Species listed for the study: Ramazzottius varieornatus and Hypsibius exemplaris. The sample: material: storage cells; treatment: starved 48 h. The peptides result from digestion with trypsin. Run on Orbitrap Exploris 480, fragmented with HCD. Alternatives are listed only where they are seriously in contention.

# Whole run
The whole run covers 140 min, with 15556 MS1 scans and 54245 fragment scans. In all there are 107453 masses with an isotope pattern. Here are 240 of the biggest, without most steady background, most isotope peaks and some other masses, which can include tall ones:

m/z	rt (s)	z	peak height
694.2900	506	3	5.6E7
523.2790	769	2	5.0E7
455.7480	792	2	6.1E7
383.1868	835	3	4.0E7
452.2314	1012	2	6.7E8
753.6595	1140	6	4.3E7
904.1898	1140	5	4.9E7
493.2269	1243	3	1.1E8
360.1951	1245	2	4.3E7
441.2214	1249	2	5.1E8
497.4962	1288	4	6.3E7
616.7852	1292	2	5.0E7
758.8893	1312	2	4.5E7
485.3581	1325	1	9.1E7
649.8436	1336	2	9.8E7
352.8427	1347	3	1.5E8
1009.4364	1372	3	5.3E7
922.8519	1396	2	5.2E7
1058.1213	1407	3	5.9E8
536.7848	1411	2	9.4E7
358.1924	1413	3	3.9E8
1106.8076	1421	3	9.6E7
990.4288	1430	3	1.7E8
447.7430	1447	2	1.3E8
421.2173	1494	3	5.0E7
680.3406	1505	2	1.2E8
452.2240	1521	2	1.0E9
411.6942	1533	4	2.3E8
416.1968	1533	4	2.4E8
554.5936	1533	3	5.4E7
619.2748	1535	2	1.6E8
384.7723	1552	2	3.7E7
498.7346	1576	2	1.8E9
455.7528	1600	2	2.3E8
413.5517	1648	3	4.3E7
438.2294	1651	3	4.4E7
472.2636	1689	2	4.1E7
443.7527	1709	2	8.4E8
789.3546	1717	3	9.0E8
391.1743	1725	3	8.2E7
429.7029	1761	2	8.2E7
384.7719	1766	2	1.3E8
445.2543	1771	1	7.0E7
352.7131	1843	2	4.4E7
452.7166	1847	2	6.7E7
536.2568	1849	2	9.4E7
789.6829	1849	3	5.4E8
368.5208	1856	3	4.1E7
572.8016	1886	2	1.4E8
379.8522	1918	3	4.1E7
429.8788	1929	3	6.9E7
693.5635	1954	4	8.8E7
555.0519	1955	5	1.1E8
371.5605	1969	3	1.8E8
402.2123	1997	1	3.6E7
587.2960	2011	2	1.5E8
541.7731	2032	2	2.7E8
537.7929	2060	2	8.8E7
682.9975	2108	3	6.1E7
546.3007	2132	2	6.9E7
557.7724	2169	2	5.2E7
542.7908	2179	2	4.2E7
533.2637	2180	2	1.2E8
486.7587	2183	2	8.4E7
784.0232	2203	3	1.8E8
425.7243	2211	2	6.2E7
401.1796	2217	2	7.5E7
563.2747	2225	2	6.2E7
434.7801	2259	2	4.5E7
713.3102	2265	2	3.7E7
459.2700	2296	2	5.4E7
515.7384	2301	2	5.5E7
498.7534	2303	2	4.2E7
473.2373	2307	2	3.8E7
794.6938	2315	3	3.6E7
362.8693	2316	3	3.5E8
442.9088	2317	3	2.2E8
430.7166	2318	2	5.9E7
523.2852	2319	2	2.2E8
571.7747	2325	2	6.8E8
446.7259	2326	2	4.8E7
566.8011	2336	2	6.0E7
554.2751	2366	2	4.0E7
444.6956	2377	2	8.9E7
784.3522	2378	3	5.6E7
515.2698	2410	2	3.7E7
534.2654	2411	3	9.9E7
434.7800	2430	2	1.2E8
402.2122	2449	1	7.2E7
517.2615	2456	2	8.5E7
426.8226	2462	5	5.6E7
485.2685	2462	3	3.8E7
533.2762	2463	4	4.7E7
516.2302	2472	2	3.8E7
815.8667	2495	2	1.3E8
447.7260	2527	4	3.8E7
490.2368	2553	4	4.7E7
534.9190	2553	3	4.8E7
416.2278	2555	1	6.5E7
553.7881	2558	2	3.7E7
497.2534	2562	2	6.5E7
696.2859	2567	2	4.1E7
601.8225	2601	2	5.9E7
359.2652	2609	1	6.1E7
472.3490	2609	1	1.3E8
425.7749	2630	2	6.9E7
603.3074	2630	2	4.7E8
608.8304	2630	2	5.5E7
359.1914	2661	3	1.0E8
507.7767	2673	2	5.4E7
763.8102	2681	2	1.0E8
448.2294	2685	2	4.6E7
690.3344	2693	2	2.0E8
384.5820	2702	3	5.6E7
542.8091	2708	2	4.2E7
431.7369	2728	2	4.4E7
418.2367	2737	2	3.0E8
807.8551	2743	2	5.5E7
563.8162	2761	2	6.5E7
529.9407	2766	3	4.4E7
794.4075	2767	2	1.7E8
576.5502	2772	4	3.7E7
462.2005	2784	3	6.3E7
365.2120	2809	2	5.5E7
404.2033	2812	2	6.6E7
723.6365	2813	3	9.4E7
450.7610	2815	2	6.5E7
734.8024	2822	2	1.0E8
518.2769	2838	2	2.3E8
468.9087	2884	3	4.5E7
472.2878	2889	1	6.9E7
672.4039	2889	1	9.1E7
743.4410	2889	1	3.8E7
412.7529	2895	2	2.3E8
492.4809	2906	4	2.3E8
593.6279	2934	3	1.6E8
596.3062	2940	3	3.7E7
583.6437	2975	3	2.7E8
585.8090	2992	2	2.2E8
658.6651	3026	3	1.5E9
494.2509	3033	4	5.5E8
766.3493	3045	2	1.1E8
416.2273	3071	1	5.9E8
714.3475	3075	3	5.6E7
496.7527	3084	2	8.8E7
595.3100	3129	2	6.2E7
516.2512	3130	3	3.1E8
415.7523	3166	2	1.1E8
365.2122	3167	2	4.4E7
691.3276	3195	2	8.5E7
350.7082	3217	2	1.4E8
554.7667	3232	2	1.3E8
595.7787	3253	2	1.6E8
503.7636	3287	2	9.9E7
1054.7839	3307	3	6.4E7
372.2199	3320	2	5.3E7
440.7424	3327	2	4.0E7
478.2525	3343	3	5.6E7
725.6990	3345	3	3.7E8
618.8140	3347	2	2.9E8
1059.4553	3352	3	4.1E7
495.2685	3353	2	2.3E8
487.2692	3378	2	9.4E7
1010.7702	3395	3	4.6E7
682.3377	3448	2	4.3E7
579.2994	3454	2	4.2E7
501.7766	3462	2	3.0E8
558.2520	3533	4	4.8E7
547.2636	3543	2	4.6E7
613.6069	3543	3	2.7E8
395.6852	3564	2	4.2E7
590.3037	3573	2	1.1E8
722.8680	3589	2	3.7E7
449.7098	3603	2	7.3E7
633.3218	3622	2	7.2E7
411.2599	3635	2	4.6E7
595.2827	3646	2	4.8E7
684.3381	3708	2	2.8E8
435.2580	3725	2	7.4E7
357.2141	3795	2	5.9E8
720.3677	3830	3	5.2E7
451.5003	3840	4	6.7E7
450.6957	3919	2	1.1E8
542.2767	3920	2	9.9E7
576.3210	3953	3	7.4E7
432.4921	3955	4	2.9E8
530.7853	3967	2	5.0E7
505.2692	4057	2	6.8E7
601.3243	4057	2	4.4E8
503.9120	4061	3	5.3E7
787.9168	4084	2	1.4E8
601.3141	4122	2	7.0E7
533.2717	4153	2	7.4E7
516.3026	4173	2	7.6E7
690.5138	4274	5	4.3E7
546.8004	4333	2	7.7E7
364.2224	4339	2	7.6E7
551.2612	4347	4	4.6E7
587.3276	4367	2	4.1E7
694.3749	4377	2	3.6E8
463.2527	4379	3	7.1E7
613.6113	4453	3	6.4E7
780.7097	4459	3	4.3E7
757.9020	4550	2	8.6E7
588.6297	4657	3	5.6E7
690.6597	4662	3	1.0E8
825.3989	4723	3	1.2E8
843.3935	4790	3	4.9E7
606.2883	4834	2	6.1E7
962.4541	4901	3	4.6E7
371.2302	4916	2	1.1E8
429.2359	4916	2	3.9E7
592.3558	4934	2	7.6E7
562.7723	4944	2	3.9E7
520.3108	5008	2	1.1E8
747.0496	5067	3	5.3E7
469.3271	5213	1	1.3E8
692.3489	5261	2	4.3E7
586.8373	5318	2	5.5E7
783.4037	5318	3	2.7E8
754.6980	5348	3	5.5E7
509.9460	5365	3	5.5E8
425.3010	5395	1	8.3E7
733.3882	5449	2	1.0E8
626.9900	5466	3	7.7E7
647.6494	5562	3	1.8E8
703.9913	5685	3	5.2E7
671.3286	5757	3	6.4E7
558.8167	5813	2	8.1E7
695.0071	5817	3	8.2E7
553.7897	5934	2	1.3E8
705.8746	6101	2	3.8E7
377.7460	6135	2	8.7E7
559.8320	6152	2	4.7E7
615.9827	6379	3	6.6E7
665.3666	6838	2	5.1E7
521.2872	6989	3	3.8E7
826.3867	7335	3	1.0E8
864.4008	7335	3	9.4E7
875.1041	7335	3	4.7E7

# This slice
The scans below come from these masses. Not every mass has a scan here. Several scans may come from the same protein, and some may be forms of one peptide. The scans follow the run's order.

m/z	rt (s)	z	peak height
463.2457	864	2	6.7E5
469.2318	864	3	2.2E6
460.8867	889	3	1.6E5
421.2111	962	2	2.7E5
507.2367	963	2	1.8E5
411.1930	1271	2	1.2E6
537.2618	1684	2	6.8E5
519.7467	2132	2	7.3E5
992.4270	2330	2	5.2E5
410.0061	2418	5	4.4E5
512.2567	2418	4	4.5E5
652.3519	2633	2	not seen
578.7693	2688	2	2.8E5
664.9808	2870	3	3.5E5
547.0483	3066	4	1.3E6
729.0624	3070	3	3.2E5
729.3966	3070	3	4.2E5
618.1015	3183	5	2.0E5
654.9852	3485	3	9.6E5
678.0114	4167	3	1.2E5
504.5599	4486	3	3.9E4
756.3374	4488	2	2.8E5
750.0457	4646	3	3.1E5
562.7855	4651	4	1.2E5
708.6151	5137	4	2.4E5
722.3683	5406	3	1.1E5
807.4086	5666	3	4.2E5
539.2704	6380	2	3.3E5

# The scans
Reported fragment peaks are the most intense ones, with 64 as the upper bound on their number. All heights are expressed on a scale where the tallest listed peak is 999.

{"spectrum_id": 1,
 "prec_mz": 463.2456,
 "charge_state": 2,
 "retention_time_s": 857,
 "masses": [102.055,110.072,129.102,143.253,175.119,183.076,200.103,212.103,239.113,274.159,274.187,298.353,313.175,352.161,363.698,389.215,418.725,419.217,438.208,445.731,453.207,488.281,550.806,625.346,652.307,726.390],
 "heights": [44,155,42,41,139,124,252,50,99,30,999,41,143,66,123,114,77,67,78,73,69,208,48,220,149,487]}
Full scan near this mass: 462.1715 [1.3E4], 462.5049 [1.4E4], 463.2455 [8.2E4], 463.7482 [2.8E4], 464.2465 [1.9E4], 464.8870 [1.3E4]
Leading candidate: AQTHVDVR
ID confidence: confident, 99%
Protein: CAHS15 (RvY_16825-1, A0A1D1W0X5)
Peaks accounted for: {"110.072": "immonium H", "175.119": "y1", "183.076": "b2-NH3", "200.103": "b2", "239.113": "internal TH", "274.187": "y2", "313.175": "y5++", "352.161": "internal HVD", "363.698": "y6++", "389.215": "y3", "418.725": "y7-H2O++", "419.217": "y7-NH3++", "438.208": "b4", "453.207": "internal THVD", "488.281": "y4", "625.346": "y5", "652.307": "b6", "726.390": "y6"}

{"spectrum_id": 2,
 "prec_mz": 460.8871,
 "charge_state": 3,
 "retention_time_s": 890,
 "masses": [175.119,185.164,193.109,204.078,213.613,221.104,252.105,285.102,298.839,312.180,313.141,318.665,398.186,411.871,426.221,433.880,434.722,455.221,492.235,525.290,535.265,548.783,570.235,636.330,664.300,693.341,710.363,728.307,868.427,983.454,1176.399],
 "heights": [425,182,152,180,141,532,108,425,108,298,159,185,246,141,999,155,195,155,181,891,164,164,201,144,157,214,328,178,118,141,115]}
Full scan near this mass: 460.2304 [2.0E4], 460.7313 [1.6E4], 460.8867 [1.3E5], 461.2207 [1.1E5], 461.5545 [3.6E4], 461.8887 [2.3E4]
Leading candidate: M(+15.99)HIDGTGQVNHR
ID confidence: confident, 99%
Protein: CAHS15 (RvY_16825-1, A0A1D1W0X5)
Peaks accounted for: {"175.119": "y1", "213.613": "y3++", "221.104": "b2-CH4SO", "285.102": "b2", "312.180": "y2", "318.665": "y5-NH3++", "398.186": "b3", "411.871": "y11+++", "426.221": "y3", "434.722": "y8++", "492.235": "y9++", "525.290": "y4", "548.783": "y10++", "570.235": "b5", "636.330": "y5-NH3", "693.341": "y6-NH3", "710.363": "y6", "728.307": "b7", "868.427": "y8", "983.454": "y9"}

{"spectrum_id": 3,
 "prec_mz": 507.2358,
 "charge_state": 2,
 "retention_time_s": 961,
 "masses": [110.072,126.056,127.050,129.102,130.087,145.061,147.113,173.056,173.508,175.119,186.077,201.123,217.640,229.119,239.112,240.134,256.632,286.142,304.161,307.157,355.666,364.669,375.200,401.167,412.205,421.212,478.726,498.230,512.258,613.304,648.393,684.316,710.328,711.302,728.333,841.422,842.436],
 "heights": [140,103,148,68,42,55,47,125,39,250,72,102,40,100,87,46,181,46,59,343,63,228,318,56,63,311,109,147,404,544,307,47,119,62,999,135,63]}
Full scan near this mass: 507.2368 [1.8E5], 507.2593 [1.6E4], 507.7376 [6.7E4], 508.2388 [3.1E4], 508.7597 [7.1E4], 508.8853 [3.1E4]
Leading candidate: GDIDTHAER
ID confidence: confident, 99%
Protein: CAHS15 (RvY_16825-1, A0A1D1W0X5)
Peaks accounted for: {"110.072": "immonium H", "145.061": "a2", "173.056": "b2", "175.119": "y1", "201.123": "internal DI-CO", "229.119": "internal DI", "239.112": "internal TH", "256.632": "y4++", "286.142": "b3", "304.161": "y2", "307.157": "y5++", "364.669": "y6++", "375.200": "y3", "401.167": "b4", "412.205": "y7-H2O++", "421.212": "y7++", "478.726": "y8++", "498.230": "prec-H2O++", "512.258": "y4", "613.304": "y5", "710.328": "y6-H2O", "711.302": "y6-NH3", "728.333": "y6", "841.422": "y7"}

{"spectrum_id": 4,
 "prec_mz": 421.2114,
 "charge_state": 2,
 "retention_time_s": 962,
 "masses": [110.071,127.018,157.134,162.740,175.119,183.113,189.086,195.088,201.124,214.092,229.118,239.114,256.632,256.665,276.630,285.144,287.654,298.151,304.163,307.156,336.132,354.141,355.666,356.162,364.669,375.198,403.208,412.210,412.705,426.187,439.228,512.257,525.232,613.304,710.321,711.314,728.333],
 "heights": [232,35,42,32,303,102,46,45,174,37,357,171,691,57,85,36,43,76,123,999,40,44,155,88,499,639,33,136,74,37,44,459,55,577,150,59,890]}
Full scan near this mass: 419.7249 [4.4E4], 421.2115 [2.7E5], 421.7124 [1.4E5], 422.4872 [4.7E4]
Against scan 3, the neutral mass is about 172.05 Da lighter. The two peak together, so the shorter may have broken off the longer in the ion source. Shared peaks include that scan's y2, y3, y4, y4++, y5, y5++, y6 and y6++. Shifted by that mass: that scan's b4 to 229.118 (b2 here).
Leading candidate: IDTHAER
ID confidence: confident, 99%
Protein: CAHS15 (RvY_16825-1, A0A1D1W0X5)
Peaks accounted for: {"110.071": "immonium H", "175.119": "y1", "201.124": "a2", "229.118": "b2", "239.114": "internal TH", "256.632": "y4++", "298.151": "y5-H2O++", "304.163": "y2", "307.156": "y5++", "336.132": "internal DTH-H2O", "354.141": "internal DTH", "355.666": "y6-H2O++", "364.669": "y6++", "375.198": "y3", "412.210": "prec-H2O++", "512.257": "y4", "613.304": "y5", "710.321": "y6-H2O", "728.333": "y6"}

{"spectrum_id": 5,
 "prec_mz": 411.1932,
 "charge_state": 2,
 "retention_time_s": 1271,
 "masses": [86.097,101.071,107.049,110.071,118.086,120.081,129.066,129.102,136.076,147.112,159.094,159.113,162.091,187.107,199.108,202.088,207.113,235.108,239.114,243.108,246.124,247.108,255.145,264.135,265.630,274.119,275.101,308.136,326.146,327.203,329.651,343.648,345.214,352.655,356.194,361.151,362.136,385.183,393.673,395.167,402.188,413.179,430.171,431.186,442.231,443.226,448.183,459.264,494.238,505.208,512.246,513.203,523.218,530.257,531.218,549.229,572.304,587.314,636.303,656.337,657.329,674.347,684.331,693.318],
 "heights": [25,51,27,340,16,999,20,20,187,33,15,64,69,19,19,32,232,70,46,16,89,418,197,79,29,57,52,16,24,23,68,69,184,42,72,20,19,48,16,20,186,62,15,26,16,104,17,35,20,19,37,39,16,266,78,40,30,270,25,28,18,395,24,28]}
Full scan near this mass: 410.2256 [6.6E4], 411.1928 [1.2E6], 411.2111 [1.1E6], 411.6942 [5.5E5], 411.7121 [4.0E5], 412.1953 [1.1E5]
Leading candidate: QYSSTHV
ID confidence: confident, 98%
Protein: CAHS15 (RvY_16825-1, A0A1D1W0X5)
Peaks accounted for: {"101.071": "a1", "110.071": "immonium H", "118.086": "y1", "136.076": "immonium Y", "255.145": "y2", "264.135": "a2", "265.630": "y5++", "274.119": "b2-H2O", "275.101": "b2-NH3", "308.136": "internal STH-H2O", "326.146": "internal STH", "343.648": "b6-H2O++", "352.655": "b6++", "356.194": "y3", "361.151": "b3-H2O", "362.136": "b3-NH3", "402.188": "prec-H2O++", "413.179": "internal SSTH", "443.226": "y4", "448.183": "b4-H2O", "512.246": "y5-H2O", "530.257": "y5", "549.229": "b5-H2O", "693.318": "y6"}

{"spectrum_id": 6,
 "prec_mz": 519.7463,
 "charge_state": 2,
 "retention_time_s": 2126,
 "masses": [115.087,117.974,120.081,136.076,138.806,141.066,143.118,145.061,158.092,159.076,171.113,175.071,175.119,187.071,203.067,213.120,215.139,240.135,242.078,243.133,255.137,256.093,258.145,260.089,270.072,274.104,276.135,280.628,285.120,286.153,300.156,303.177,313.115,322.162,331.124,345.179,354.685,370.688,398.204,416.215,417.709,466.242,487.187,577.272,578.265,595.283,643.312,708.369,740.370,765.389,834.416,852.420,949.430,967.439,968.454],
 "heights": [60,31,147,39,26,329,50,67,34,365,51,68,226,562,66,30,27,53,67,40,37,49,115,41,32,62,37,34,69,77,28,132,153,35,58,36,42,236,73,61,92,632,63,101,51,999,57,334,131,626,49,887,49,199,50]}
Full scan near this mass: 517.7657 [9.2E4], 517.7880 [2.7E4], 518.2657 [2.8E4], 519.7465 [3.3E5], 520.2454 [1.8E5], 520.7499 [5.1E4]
Leading candidate: ADSGLEYQR
ID confidence: confident, 99%
Protein: CAHS15 (RvY_16825-1, A0A1D1W0X5)
Peaks accounted for: {"136.076": "immonium Y", "143.118": "internal GL-CO", "145.061": "internal SG", "158.092": "y1-NH3", "159.076": "a2", "171.113": "internal GL", "175.071": "internal DS-CO", "175.119": "y1", "187.071": "b2", "203.067": "internal DS", "215.139": "internal LE-CO", "240.135": "internal SGL-H2O", "242.078": "internal DSG-H2O", "243.133": "internal LE", "256.093": "b3-H2O", "258.145": "internal SGL", "260.089": "internal DSG", "274.104": "b3", "286.153": "y2-NH3", "300.156": "internal GLE", "303.177": "y2", "313.115": "b4-H2O", "331.124": "b4", "354.685": "y5++", "417.709": "y7-H2O++", "466.242": "y3", "577.272": "y4-H2O", "595.283": "y4", "708.369": "y5", "765.389": "y6", "834.416": "y7-H2O", "852.420": "y7", "949.430": "y8-H2O", "967.439": "y8"}

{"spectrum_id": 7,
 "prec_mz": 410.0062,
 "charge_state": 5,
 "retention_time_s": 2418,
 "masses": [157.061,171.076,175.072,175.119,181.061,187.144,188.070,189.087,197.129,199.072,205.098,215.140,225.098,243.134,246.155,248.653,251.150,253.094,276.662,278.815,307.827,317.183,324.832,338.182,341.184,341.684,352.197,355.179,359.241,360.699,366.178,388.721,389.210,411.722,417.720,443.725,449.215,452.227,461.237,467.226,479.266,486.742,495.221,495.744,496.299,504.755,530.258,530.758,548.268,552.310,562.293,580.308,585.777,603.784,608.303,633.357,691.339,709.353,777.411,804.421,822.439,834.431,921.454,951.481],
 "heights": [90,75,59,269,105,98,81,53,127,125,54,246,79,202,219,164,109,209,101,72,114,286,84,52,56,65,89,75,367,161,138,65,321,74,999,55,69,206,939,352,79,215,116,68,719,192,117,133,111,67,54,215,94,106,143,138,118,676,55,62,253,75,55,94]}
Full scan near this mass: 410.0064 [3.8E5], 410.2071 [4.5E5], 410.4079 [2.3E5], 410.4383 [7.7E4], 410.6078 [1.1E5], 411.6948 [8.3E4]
Leading candidate: TLHDIELESSSGGSHHLAR
ID confidence: confident, 99%
Protein: CAHS15 (RvY_16825-1, A0A1D1W0X5)
Peaks accounted for: {"157.061": "internal SS-H2O", "175.072": "internal SS", "175.119": "y1", "187.144": "a2", "197.129": "b2-H2O", "215.140": "b2", "225.098": "internal SH", "243.134": "internal IE", "246.155": "y2", "248.653": "y4++", "251.150": "internal LH", "253.094": "internal HD", "278.815": "y8+++", "307.827": "y9+++", "317.183": "y5++", "352.197": "b3", "355.179": "b6++", "359.241": "y3", "360.699": "y6++", "366.178": "internal LHD", "389.210": "y7++", "411.722": "b7++", "417.720": "y8++", "449.215": "b4-H2O", "452.227": "y9-H2O++", "461.237": "y9++", "467.226": "b4", "479.266": "internal LHDI", "495.221": "internal HDIE", "495.744": "y10-H2O++", "496.299": "y4", "504.755": "y10++", "548.268": "y11++", "552.310": "a5", "562.293": "b5-H2O", "580.308": "b5", "603.784": "y12-H2O++", "633.357": "y5", "691.339": "b6-H2O", "709.353": "b6", "777.411": "y7", "804.421": "b7-H2O", "822.439": "b7", "834.431": "y8", "951.481": "b8"}

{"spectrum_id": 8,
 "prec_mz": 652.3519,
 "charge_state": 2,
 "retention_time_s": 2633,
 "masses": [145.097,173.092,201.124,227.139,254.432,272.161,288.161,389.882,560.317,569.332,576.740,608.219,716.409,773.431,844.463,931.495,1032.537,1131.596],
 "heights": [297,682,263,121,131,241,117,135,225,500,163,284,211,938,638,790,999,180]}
Leading candidate: TAVTSAGGVSQGLR
ID confidence: confident, 99%
Protein: CAHS15 (RvY_16825-1, A0A1D1W0X5)
Peaks accounted for: {"145.097": "a2", "173.092": "b2", "201.124": "internal VT", "272.161": "b3", "560.317": "y5", "716.409": "y7", "773.431": "y8", "844.463": "y9", "931.495": "y10", "1032.537": "y11"}

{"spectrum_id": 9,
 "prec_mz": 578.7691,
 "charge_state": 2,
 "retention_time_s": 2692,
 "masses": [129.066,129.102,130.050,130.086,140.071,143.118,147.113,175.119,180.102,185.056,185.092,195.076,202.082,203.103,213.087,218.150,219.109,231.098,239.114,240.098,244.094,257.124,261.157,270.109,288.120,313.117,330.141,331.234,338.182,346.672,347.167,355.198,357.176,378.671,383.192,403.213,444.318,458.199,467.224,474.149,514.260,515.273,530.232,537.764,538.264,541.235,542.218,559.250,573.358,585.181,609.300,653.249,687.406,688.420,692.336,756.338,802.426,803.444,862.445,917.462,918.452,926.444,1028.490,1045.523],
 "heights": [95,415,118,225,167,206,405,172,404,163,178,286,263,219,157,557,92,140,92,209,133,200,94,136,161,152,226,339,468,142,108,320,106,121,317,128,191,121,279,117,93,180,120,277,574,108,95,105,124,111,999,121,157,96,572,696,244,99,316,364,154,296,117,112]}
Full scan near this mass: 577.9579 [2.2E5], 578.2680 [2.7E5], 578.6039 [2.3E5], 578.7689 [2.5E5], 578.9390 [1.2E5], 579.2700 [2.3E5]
Leading candidate: ETGLM(+15.99)AAEYR
ID confidence: confident, 99%
Protein: CAHS15 (RvY_16825-1, A0A1D1W0X5)
Peaks accounted for: {"175.119": "y1", "203.103": "a2", "213.087": "b2-H2O", "231.098": "b2", "270.109": "b3-H2O", "288.120": "b3", "338.182": "y2", "346.672": "y6-CH4SO++", "378.671": "y6++", "383.192": "b4-H2O", "467.224": "y3", "530.232": "b5-H2O", "538.264": "y4", "609.300": "y5", "692.336": "y6-CH4SO", "756.338": "y6", "862.445": "y8-CH4SO", "926.444": "y8"}

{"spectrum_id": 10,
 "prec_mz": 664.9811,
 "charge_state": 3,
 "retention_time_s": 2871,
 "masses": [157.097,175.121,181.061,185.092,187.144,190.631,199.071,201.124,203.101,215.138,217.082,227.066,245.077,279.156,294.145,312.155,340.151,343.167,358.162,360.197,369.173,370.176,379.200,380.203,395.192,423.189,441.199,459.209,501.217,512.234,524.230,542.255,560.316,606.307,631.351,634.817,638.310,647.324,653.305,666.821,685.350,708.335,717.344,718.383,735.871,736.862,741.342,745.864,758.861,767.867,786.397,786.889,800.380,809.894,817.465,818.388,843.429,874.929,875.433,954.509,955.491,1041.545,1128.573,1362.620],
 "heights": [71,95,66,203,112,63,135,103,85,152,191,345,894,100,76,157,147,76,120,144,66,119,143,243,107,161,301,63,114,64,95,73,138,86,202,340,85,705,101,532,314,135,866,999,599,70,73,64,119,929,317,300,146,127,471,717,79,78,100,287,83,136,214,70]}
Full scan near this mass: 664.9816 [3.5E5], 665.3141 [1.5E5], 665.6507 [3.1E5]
Leading candidate: EDLTTTGM(+15.99)SSHVSASLGQR
ID confidence: confident, 99%
Protein: CAHS15 (RvY_16825-1, A0A1D1W0X5)
Peaks accounted for: {"175.121": "y1", "185.092": "internal TT-H2O", "187.144": "internal LT-CO", "201.124": "internal SL", "203.101": "internal TT", "215.138": "internal LT", "217.082": "a2", "227.066": "b2-H2O", "245.077": "b2", "340.151": "b3-H2O", "343.167": "y3-NH3", "358.162": "b3", "360.197": "y3", "441.199": "b4-H2O", "459.209": "b4", "560.316": "y5", "606.307": "y12-CH4SO++", "631.351": "y6", "634.817": "y13-CH4SO++", "638.310": "y12++", "666.821": "y13++", "708.335": "y14-H2O++", "717.344": "y14++", "718.383": "y7", "735.871": "y15-CH4SO++", "758.861": "y15-H2O++", "767.867": "y15++", "786.397": "y16-CH4SO++", "817.465": "y8", "818.388": "y16++", "874.929": "y17++", "875.433": "y17++ isotope", "954.509": "y9", "1041.545": "y10", "1128.573": "y11"}

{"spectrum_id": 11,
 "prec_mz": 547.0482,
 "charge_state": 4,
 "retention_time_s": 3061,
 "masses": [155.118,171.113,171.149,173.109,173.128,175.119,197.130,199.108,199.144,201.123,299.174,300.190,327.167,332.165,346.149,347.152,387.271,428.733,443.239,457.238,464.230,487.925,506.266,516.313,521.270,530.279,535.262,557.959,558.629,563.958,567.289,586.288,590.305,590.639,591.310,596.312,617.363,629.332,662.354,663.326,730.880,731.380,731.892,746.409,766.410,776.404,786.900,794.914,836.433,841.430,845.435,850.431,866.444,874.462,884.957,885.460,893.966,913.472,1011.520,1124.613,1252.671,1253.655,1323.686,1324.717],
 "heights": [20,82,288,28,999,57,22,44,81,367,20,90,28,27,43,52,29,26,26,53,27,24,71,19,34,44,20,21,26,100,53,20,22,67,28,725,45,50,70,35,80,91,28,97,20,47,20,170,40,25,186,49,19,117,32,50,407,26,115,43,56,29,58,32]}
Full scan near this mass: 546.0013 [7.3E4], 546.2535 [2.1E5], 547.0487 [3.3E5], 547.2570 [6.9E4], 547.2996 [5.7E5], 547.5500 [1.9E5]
Leading candidate: TVVVPTGAHAQIHQETEVIR
ID confidence: confident, 99%
Protein: CAHS15 (RvY_16825-1, A0A1D1W0X5)
Peaks accounted for: {"171.113": "internal PT-CO", "171.149": "internal VV-CO", "173.128": "a2", "175.119": "y1", "197.130": "internal VP", "199.108": "internal PT", "199.144": "internal VV", "201.123": "b2", "300.190": "b3", "327.167": "internal PTGA", "387.271": "y3", "428.733": "y7-H2O++", "506.266": "y8++", "516.313": "y4", "530.279": "y14+++", "535.262": "internal PTGAHA", "563.958": "y15+++", "596.312": "y16+++", "617.363": "y5", "629.332": "y17+++", "662.354": "y11++", "730.880": "y12++", "731.380": "y12++ isotope", "746.409": "y6", "766.410": "y13++", "776.404": "b15-NH3++", "794.914": "y14++", "836.433": "y15-H2O++", "845.435": "y15++", "874.462": "y7", "884.957": "y16-H2O++", "885.460": "y16-NH3++", "893.966": "y16++", "1011.520": "y8", "1124.613": "y9", "1252.671": "y10", "1323.686": "y11"}

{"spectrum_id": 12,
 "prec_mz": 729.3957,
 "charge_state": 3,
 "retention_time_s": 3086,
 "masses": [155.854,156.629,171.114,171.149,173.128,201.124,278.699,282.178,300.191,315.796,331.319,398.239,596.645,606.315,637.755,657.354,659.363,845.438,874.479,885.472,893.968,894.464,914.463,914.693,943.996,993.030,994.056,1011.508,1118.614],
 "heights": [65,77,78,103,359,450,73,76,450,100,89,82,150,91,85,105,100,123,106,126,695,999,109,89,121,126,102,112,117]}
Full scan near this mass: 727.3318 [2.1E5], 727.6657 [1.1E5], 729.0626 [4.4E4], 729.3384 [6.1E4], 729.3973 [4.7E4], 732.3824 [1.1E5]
Leading candidate: TVVVPTGAHAQIHQETEVIR as its M+1 isotope
ID confidence: fairly confident, 90%
Protein: CAHS15 (RvY_16825-1, A0A1D1W0X5)
Peaks accounted for: {"173.128": "a2", "201.124": "b2", "282.178": "b3-H2O", "300.191": "b3", "845.438": "y15++", "874.479": "y7", "893.968": "y16++", "894.464": "y16++ isotope", "993.030": "y18++", "1011.508": "y8"}

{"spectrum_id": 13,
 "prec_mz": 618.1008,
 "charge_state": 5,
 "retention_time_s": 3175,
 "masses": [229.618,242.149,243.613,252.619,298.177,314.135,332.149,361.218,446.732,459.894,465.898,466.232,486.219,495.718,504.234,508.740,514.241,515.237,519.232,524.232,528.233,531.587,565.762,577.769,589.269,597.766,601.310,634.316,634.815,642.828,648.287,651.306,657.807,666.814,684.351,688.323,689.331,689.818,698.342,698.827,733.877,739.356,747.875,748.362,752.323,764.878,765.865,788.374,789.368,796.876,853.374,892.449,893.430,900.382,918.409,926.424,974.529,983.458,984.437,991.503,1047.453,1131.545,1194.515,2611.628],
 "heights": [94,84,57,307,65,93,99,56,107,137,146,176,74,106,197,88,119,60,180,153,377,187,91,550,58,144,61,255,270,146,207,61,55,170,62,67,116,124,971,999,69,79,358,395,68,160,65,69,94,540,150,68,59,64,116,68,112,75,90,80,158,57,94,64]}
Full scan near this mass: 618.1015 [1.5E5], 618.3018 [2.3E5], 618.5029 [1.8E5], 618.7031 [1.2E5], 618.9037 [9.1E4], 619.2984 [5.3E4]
Leading candidate: HGHATPSETHVIQVPVTTFGHTDM(+15.99)ESVR
ID confidence: confident, 99%
Protein: CAHS15 (RvY_16825-1, A0A1D1W0X5)
Peaks accounted for: {"242.149": "internal IQ", "243.613": "b5-H2O++", "252.619": "b5++", "298.177": "internal PVT", "314.135": "b3-H2O", "332.149": "b3", "361.218": "y3", "465.898": "b13+++", "466.232": "b13+++ isotope", "486.219": "b5-H2O", "495.718": "y8++", "504.234": "b5", "519.232": "b10-H2O++", "524.232": "y9++", "528.233": "b10++", "531.587": "y14+++", "565.762": "y10-CH4SO++", "577.769": "b11++", "597.766": "y10++", "634.316": "b12++", "634.815": "b12++ isotope", "648.287": "y11++", "651.306": "internal PSETHV", "688.323": "b7", "689.331": "b13-H2O++", "689.818": "b13-NH3++", "698.342": "b13++", "739.356": "b14-NH3++", "747.875": "b14++", "752.323": "y6", "764.878": "y14-CH4SO++", "788.374": "y14-NH3++", "796.876": "y14++", "853.374": "y7", "900.382": "b9-H2O", "918.409": "b9", "983.458": "y9-CH4SO", "1047.453": "y9", "1194.515": "y10"}

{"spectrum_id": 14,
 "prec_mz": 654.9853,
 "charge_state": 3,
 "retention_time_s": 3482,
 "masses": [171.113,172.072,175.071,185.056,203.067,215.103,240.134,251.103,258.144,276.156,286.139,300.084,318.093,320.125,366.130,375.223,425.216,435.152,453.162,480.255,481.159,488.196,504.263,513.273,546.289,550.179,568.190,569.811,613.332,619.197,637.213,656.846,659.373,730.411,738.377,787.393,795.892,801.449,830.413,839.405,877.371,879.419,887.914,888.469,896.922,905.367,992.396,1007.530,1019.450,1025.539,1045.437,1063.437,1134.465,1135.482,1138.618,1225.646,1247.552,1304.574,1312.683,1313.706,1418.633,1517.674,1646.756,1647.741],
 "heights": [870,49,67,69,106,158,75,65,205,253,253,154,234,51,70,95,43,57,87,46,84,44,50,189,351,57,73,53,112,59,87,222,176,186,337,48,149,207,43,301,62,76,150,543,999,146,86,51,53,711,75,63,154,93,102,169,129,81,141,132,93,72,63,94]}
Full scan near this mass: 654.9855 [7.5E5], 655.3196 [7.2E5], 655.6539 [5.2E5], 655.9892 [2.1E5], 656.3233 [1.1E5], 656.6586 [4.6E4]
Leading candidate: AVDSDYSSIHSAAIGNVEK
ID confidence: confident, 99%
Protein: CAHS15 (RvY_16825-1, A0A1D1W0X5)
Peaks accounted for: {"171.113": "b2", "172.072": "internal GN", "175.071": "internal SS", "185.056": "internal DS-H2O", "203.067": "internal DS", "215.103": "internal VD", "251.103": "internal YS", "258.144": "a3", "276.156": "y2", "286.139": "b3", "300.084": "internal DSD-H2O", "318.093": "internal DSD", "366.130": "internal SDY", "375.223": "y3", "425.216": "internal SSIH", "453.162": "internal SDYS", "481.159": "internal DSDY", "488.196": "b5", "504.263": "y10-H2O++", "513.273": "y10++", "546.289": "y5", "569.811": "y11++", "613.332": "y12++", "656.846": "y13++", "659.373": "y6", "730.411": "y7", "738.377": "y14++", "795.892": "y15++", "801.449": "y8", "830.413": "y16-H2O++", "839.405": "y16++", "887.914": "y17-H2O++", "888.469": "y9", "896.922": "y17++", "1007.530": "y10-H2O", "1025.539": "y10", "1138.618": "y11", "1225.646": "y12", "1304.574": "b13", "1312.683": "y13"}

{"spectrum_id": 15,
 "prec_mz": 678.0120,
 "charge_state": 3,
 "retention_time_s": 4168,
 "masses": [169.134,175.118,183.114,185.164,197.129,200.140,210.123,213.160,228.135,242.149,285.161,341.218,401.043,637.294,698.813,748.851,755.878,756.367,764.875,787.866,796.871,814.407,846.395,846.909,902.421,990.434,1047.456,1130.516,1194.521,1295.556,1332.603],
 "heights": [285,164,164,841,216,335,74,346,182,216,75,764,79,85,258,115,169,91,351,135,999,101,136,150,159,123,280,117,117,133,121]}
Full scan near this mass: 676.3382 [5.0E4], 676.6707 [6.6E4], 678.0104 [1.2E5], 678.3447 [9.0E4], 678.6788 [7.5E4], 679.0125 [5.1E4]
Compared with scan 13, the neutral mass is about 1054.45 Da lighter. Shared peaks include that scan's y9, y10 and y14++.
Leading candidate: VIQVPVTTFGHTDM(+15.99)ESVR
ID confidence: confident, 99%
Protein: CAHS15 (RvY_16825-1, A0A1D1W0X5)
Peaks accounted for: {"169.134": "internal VP-CO", "175.118": "y1", "185.164": "a2", "197.129": "internal VP", "200.140": "internal QV-CO", "213.160": "b2", "228.135": "internal QV", "242.149": "internal IQ", "341.218": "b3", "637.294": "y5", "698.813": "y12++", "764.875": "y14-CH4SO++", "787.866": "y14-H2O++", "796.871": "y14++", "814.407": "y15-CH4SO++", "846.395": "y15++", "990.434": "y8", "1047.456": "y9", "1130.516": "y10-CH4SO", "1194.521": "y10", "1295.556": "y11"}

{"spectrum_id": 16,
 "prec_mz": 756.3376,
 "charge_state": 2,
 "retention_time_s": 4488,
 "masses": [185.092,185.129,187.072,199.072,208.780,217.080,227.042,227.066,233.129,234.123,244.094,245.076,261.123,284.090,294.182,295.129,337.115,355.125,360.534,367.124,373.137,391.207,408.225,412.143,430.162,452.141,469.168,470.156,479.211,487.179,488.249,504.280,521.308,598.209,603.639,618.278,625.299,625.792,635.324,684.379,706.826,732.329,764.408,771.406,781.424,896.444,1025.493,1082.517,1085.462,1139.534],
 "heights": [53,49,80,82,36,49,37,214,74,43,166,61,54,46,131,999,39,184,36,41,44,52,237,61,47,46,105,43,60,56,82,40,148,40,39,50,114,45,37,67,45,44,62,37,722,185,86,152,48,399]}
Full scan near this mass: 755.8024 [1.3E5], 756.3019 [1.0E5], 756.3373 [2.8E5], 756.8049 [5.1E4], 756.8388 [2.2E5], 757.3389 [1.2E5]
Leading candidate: EDQGGEDPYLNFK
ID confidence: confident, 99%
Protein: CAHS15 (RvY_16825-1, A0A1D1W0X5)
Peaks accounted for: {"187.072": "internal GE", "217.080": "a2", "227.066": "b2-H2O", "233.129": "internal PY-CO", "244.094": "internal DQ", "245.076": "b2", "261.123": "internal PY", "294.182": "y2", "355.125": "b3-H2O", "373.137": "b3", "408.225": "y3", "412.143": "b4-H2O", "430.162": "b4", "469.168": "b5-H2O", "470.156": "b5-NH3", "487.179": "b5", "488.249": "internal PYLN", "504.280": "y4-NH3", "521.308": "y4", "598.209": "b6-H2O", "625.299": "y11-H2O++", "625.792": "y11-NH3++", "635.324": "internal PYLNF", "684.379": "y5", "764.408": "y6-NH3", "781.424": "y6", "896.444": "y7", "1025.493": "y8", "1082.517": "y9", "1139.534": "y10"}

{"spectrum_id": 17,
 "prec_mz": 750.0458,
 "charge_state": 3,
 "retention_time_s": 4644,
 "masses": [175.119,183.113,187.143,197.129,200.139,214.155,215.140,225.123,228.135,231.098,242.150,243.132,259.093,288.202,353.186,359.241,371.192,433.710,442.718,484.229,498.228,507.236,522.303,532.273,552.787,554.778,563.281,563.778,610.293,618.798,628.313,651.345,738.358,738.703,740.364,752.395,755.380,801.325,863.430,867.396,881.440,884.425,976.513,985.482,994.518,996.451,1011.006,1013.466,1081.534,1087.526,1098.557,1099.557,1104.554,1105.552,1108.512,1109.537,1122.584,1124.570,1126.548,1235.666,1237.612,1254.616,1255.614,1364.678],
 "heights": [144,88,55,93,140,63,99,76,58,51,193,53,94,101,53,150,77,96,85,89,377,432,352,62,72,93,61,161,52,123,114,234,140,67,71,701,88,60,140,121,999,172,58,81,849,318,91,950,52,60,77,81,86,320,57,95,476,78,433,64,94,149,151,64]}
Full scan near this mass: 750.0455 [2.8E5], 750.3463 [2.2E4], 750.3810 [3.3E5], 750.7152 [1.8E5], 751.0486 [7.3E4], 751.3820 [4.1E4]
Leading candidate: QVNRQEEEIQLETEYALR
ID confidence: confident, 99%
Protein: CAHS15 (RvY_16825-1, A0A1D1W0X5)
Peaks accounted for: {"175.119": "y1", "200.139": "a2", "214.155": "internal IQ-CO", "228.135": "b2", "231.098": "internal ET", "242.150": "internal IQ", "259.093": "internal EE", "288.202": "y2", "353.186": "internal EIQ-H2O", "359.241": "y3", "371.192": "internal EIQ", "433.710": "b7-H2O++", "442.718": "b7++", "498.228": "b8-H2O++", "507.236": "b8++", "522.303": "y4", "552.787": "y9-H2O++", "554.778": "b9-H2O++", "563.778": "b9++", "618.798": "b10-H2O++", "651.345": "y5", "738.358": "b6-NH3", "740.364": "b12-NH3++", "752.395": "y6", "755.380": "b6", "863.430": "y7-H2O", "867.396": "b7-NH3", "881.440": "y7", "884.425": "b7", "976.513": "y8-H2O", "994.518": "y8", "996.451": "b8-NH3", "1011.006": "y16++", "1013.466": "b8", "1098.557": "a9", "1099.557": "a9 isotope", "1105.552": "y9-NH3", "1109.537": "b9-NH3", "1122.584": "y9", "1124.570": "prec++", "1126.548": "b9", "1235.666": "y10", "1254.616": "b10", "1255.614": "b10 isotope"}

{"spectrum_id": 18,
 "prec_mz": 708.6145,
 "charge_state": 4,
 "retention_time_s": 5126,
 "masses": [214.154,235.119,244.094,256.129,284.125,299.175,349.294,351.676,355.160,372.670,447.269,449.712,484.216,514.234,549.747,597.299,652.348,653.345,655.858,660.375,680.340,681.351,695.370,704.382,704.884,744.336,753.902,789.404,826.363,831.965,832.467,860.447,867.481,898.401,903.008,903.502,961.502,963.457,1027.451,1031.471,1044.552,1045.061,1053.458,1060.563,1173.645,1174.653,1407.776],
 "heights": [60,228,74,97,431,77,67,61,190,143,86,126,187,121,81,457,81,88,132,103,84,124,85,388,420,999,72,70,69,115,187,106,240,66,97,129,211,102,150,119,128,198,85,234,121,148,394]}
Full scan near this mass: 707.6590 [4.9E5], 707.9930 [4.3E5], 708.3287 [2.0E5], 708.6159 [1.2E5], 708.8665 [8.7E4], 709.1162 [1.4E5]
Leading candidate: RPDDLM(+15.99)PGEAAGVVPHLVTAETIEAAR
ID confidence: confident, 99%
Protein: CAHS15 (RvY_16825-1, A0A1D1W0X5)
Peaks accounted for: {"235.119": "internal PH", "284.125": "internal PGE", "355.160": "internal PGEA", "372.670": "b6++", "447.269": "internal VPHL", "449.712": "b8++", "484.216": "b4", "514.234": "b9++", "549.747": "b10++", "597.299": "b5", "655.858": "y12++", "660.375": "y6", "680.340": "b6-CH4SO", "695.370": "y13-H2O++", "704.382": "y13++", "704.884": "y13++ isotope", "744.336": "b6", "789.404": "y7", "831.965": "y16++", "832.467": "y16++ isotope", "860.447": "y8", "867.481": "y17++", "898.401": "b8", "903.008": "y18++", "903.502": "y18++ isotope", "961.502": "y9", "963.457": "b9-CH4SO", "1027.451": "b9", "1044.552": "y21++", "1045.061": "y21++ isotope", "1060.563": "y10", "1173.645": "y11", "1174.653": "y11 isotope", "1407.776": "y13"}

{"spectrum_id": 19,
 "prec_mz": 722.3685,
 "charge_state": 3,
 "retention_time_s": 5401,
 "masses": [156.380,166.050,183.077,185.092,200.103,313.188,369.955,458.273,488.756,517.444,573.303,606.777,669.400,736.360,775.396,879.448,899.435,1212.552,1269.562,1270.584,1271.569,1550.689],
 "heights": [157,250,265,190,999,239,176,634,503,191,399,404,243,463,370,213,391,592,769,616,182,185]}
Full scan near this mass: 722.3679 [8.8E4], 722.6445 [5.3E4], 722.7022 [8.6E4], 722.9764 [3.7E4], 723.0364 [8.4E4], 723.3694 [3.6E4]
Leading candidate: AQIVSAVNLGPSEYYDSPVR
ID confidence: fairly confident, 90%
Protein: CAHS15 (RvY_16825-1, A0A1D1W0X5)
Peaks accounted for: {"183.077": "b2-NH3", "185.092": "internal PS", "200.103": "b2", "313.188": "b3", "458.273": "y4", "573.303": "y5", "606.777": "y10++", "669.400": "b7", "736.360": "y6", "899.435": "y7", "1212.552": "y10", "1269.562": "y11"}

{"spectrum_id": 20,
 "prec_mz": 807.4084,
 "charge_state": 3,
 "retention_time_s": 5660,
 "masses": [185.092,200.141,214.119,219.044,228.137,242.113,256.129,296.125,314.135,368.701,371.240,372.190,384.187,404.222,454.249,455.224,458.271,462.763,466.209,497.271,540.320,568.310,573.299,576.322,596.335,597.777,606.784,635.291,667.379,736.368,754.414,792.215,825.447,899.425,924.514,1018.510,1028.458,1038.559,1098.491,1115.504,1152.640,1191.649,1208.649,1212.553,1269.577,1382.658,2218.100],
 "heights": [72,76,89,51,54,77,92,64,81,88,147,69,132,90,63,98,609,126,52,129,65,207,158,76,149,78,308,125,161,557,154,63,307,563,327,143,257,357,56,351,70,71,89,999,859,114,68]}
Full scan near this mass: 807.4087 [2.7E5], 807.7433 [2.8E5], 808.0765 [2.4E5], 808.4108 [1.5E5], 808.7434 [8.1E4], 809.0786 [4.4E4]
Against scan 19, this peptide measures about 255.12 Da heavier. Recurring here: that scan's y4, y5, y6, y7, y10, y10++ and y11. Moved by the same mass: scan 19's b2 to 455.224 (b5 here), b3 to 568.310 (b6 here), b7 to 924.514 (b10 here).
Leading candidate: APSAQIVSAVNLGPSEYYDSPVR
ID confidence: confident, 98%
Protein: CAHS15 (RvY_16825-1, A0A1D1W0X5)
Peaks accounted for: {"185.092": "internal PS", "214.119": "internal VN", "228.137": "a3", "242.113": "internal GPS", "256.129": "b3", "296.125": "internal PSE-H2O", "314.135": "internal PSE", "371.240": "y3", "372.190": "internal SAVN", "384.187": "internal PSAQ", "455.224": "b5", "458.271": "y4", "497.271": "internal PSAQI", "568.310": "b6", "573.299": "y5", "597.777": "y10-H2O++", "606.784": "y10++", "635.291": "y11++", "667.379": "b7", "736.368": "y6", "754.414": "b8", "825.447": "b9", "899.425": "y7", "924.514": "b10", "1038.559": "b11", "1115.504": "y9", "1212.553": "y10", "1269.577": "y11", "1382.658": "y12"}

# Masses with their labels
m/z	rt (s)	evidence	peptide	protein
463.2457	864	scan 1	AQTHVDVR	CAHS15 (A0A1D1W0X5)
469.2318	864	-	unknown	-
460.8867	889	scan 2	M(+15.99)HIDGTGQVNHR	CAHS15 (A0A1D1W0X5)
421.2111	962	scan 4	IDTHAER	CAHS15 (A0A1D1W0X5)
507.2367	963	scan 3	GDIDTHAER	CAHS15 (A0A1D1W0X5)
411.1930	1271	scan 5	QYSSTHV	CAHS15 (A0A1D1W0X5)
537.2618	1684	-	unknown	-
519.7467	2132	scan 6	ADSGLEYQR	CAHS15 (A0A1D1W0X5)
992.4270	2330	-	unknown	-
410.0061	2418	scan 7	TLHDIELESSSGGSHHLAR	CAHS15 (A0A1D1W0X5)
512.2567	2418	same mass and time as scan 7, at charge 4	TLHDIELESSSGGSHHLAR	CAHS15 (A0A1D1W0X5)
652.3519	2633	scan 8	TAVTSAGGVSQGLR	CAHS15 (A0A1D1W0X5)
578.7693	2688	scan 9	ETGLM(+15.99)AAEYR	CAHS15 (A0A1D1W0X5)
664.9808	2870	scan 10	EDLTTTGM(+15.99)SSHVSASLGQR	CAHS15 (A0A1D1W0X5)
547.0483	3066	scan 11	TVVVPTGAHAQIHQETEVIR	CAHS15 (A0A1D1W0X5)
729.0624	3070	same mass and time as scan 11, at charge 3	TVVVPTGAHAQIHQETEVIR	CAHS15 (A0A1D1W0X5)
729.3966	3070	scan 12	TVVVPTGAHAQIHQETEVIR as its M+1 isotope	CAHS15 (A0A1D1W0X5)
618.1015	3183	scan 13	HGHATPSETHVIQVPVTTFGHTDM(+15.99)ESVR	CAHS15 (A0A1D1W0X5)
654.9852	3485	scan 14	AVDSDYSSIHSAAIGNVEK	CAHS15 (A0A1D1W0X5)
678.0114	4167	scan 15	VIQVPVTTFGHTDM(+15.99)ESVR	CAHS15 (A0A1D1W0X5)
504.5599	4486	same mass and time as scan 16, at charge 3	EDQGGEDPYLNFK	CAHS15 (A0A1D1W0X5)
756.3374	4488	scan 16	EDQGGEDPYLNFK	CAHS15 (A0A1D1W0X5)
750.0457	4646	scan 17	QVNRQEEEIQLETEYALR	CAHS15 (A0A1D1W0X5)
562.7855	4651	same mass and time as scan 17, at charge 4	QVNRQEEEIQLETEYALR	CAHS15 (A0A1D1W0X5)
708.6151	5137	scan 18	RPDDLM(+15.99)PGEAAGVVPHLVTAETIEAAR	CAHS15 (A0A1D1W0X5)
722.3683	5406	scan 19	AQIVSAVNLGPSEYYDSPVR	CAHS15 (A0A1D1W0X5)
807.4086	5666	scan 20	APSAQIVSAVNLGPSEYYDSPVR	CAHS15 (A0A1D1W0X5)
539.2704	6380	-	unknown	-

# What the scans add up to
- Scans 1, 2, 3, 4, 5, 6, 7, 8, 9, 10, 11, 12, 13, 14, 15, 16, 17, 18, 19 and 20: 19 peptides of CAHS15 (RvY_16825-1, A0A1D1W0X5). These scans cover residues 25-36, 40-52, 55-81, 99-117, 141-163, 187-205, 218-259, 276-323, 399-408, 440-457, 475-482, 494-502 and 521-527 of its 527 residues.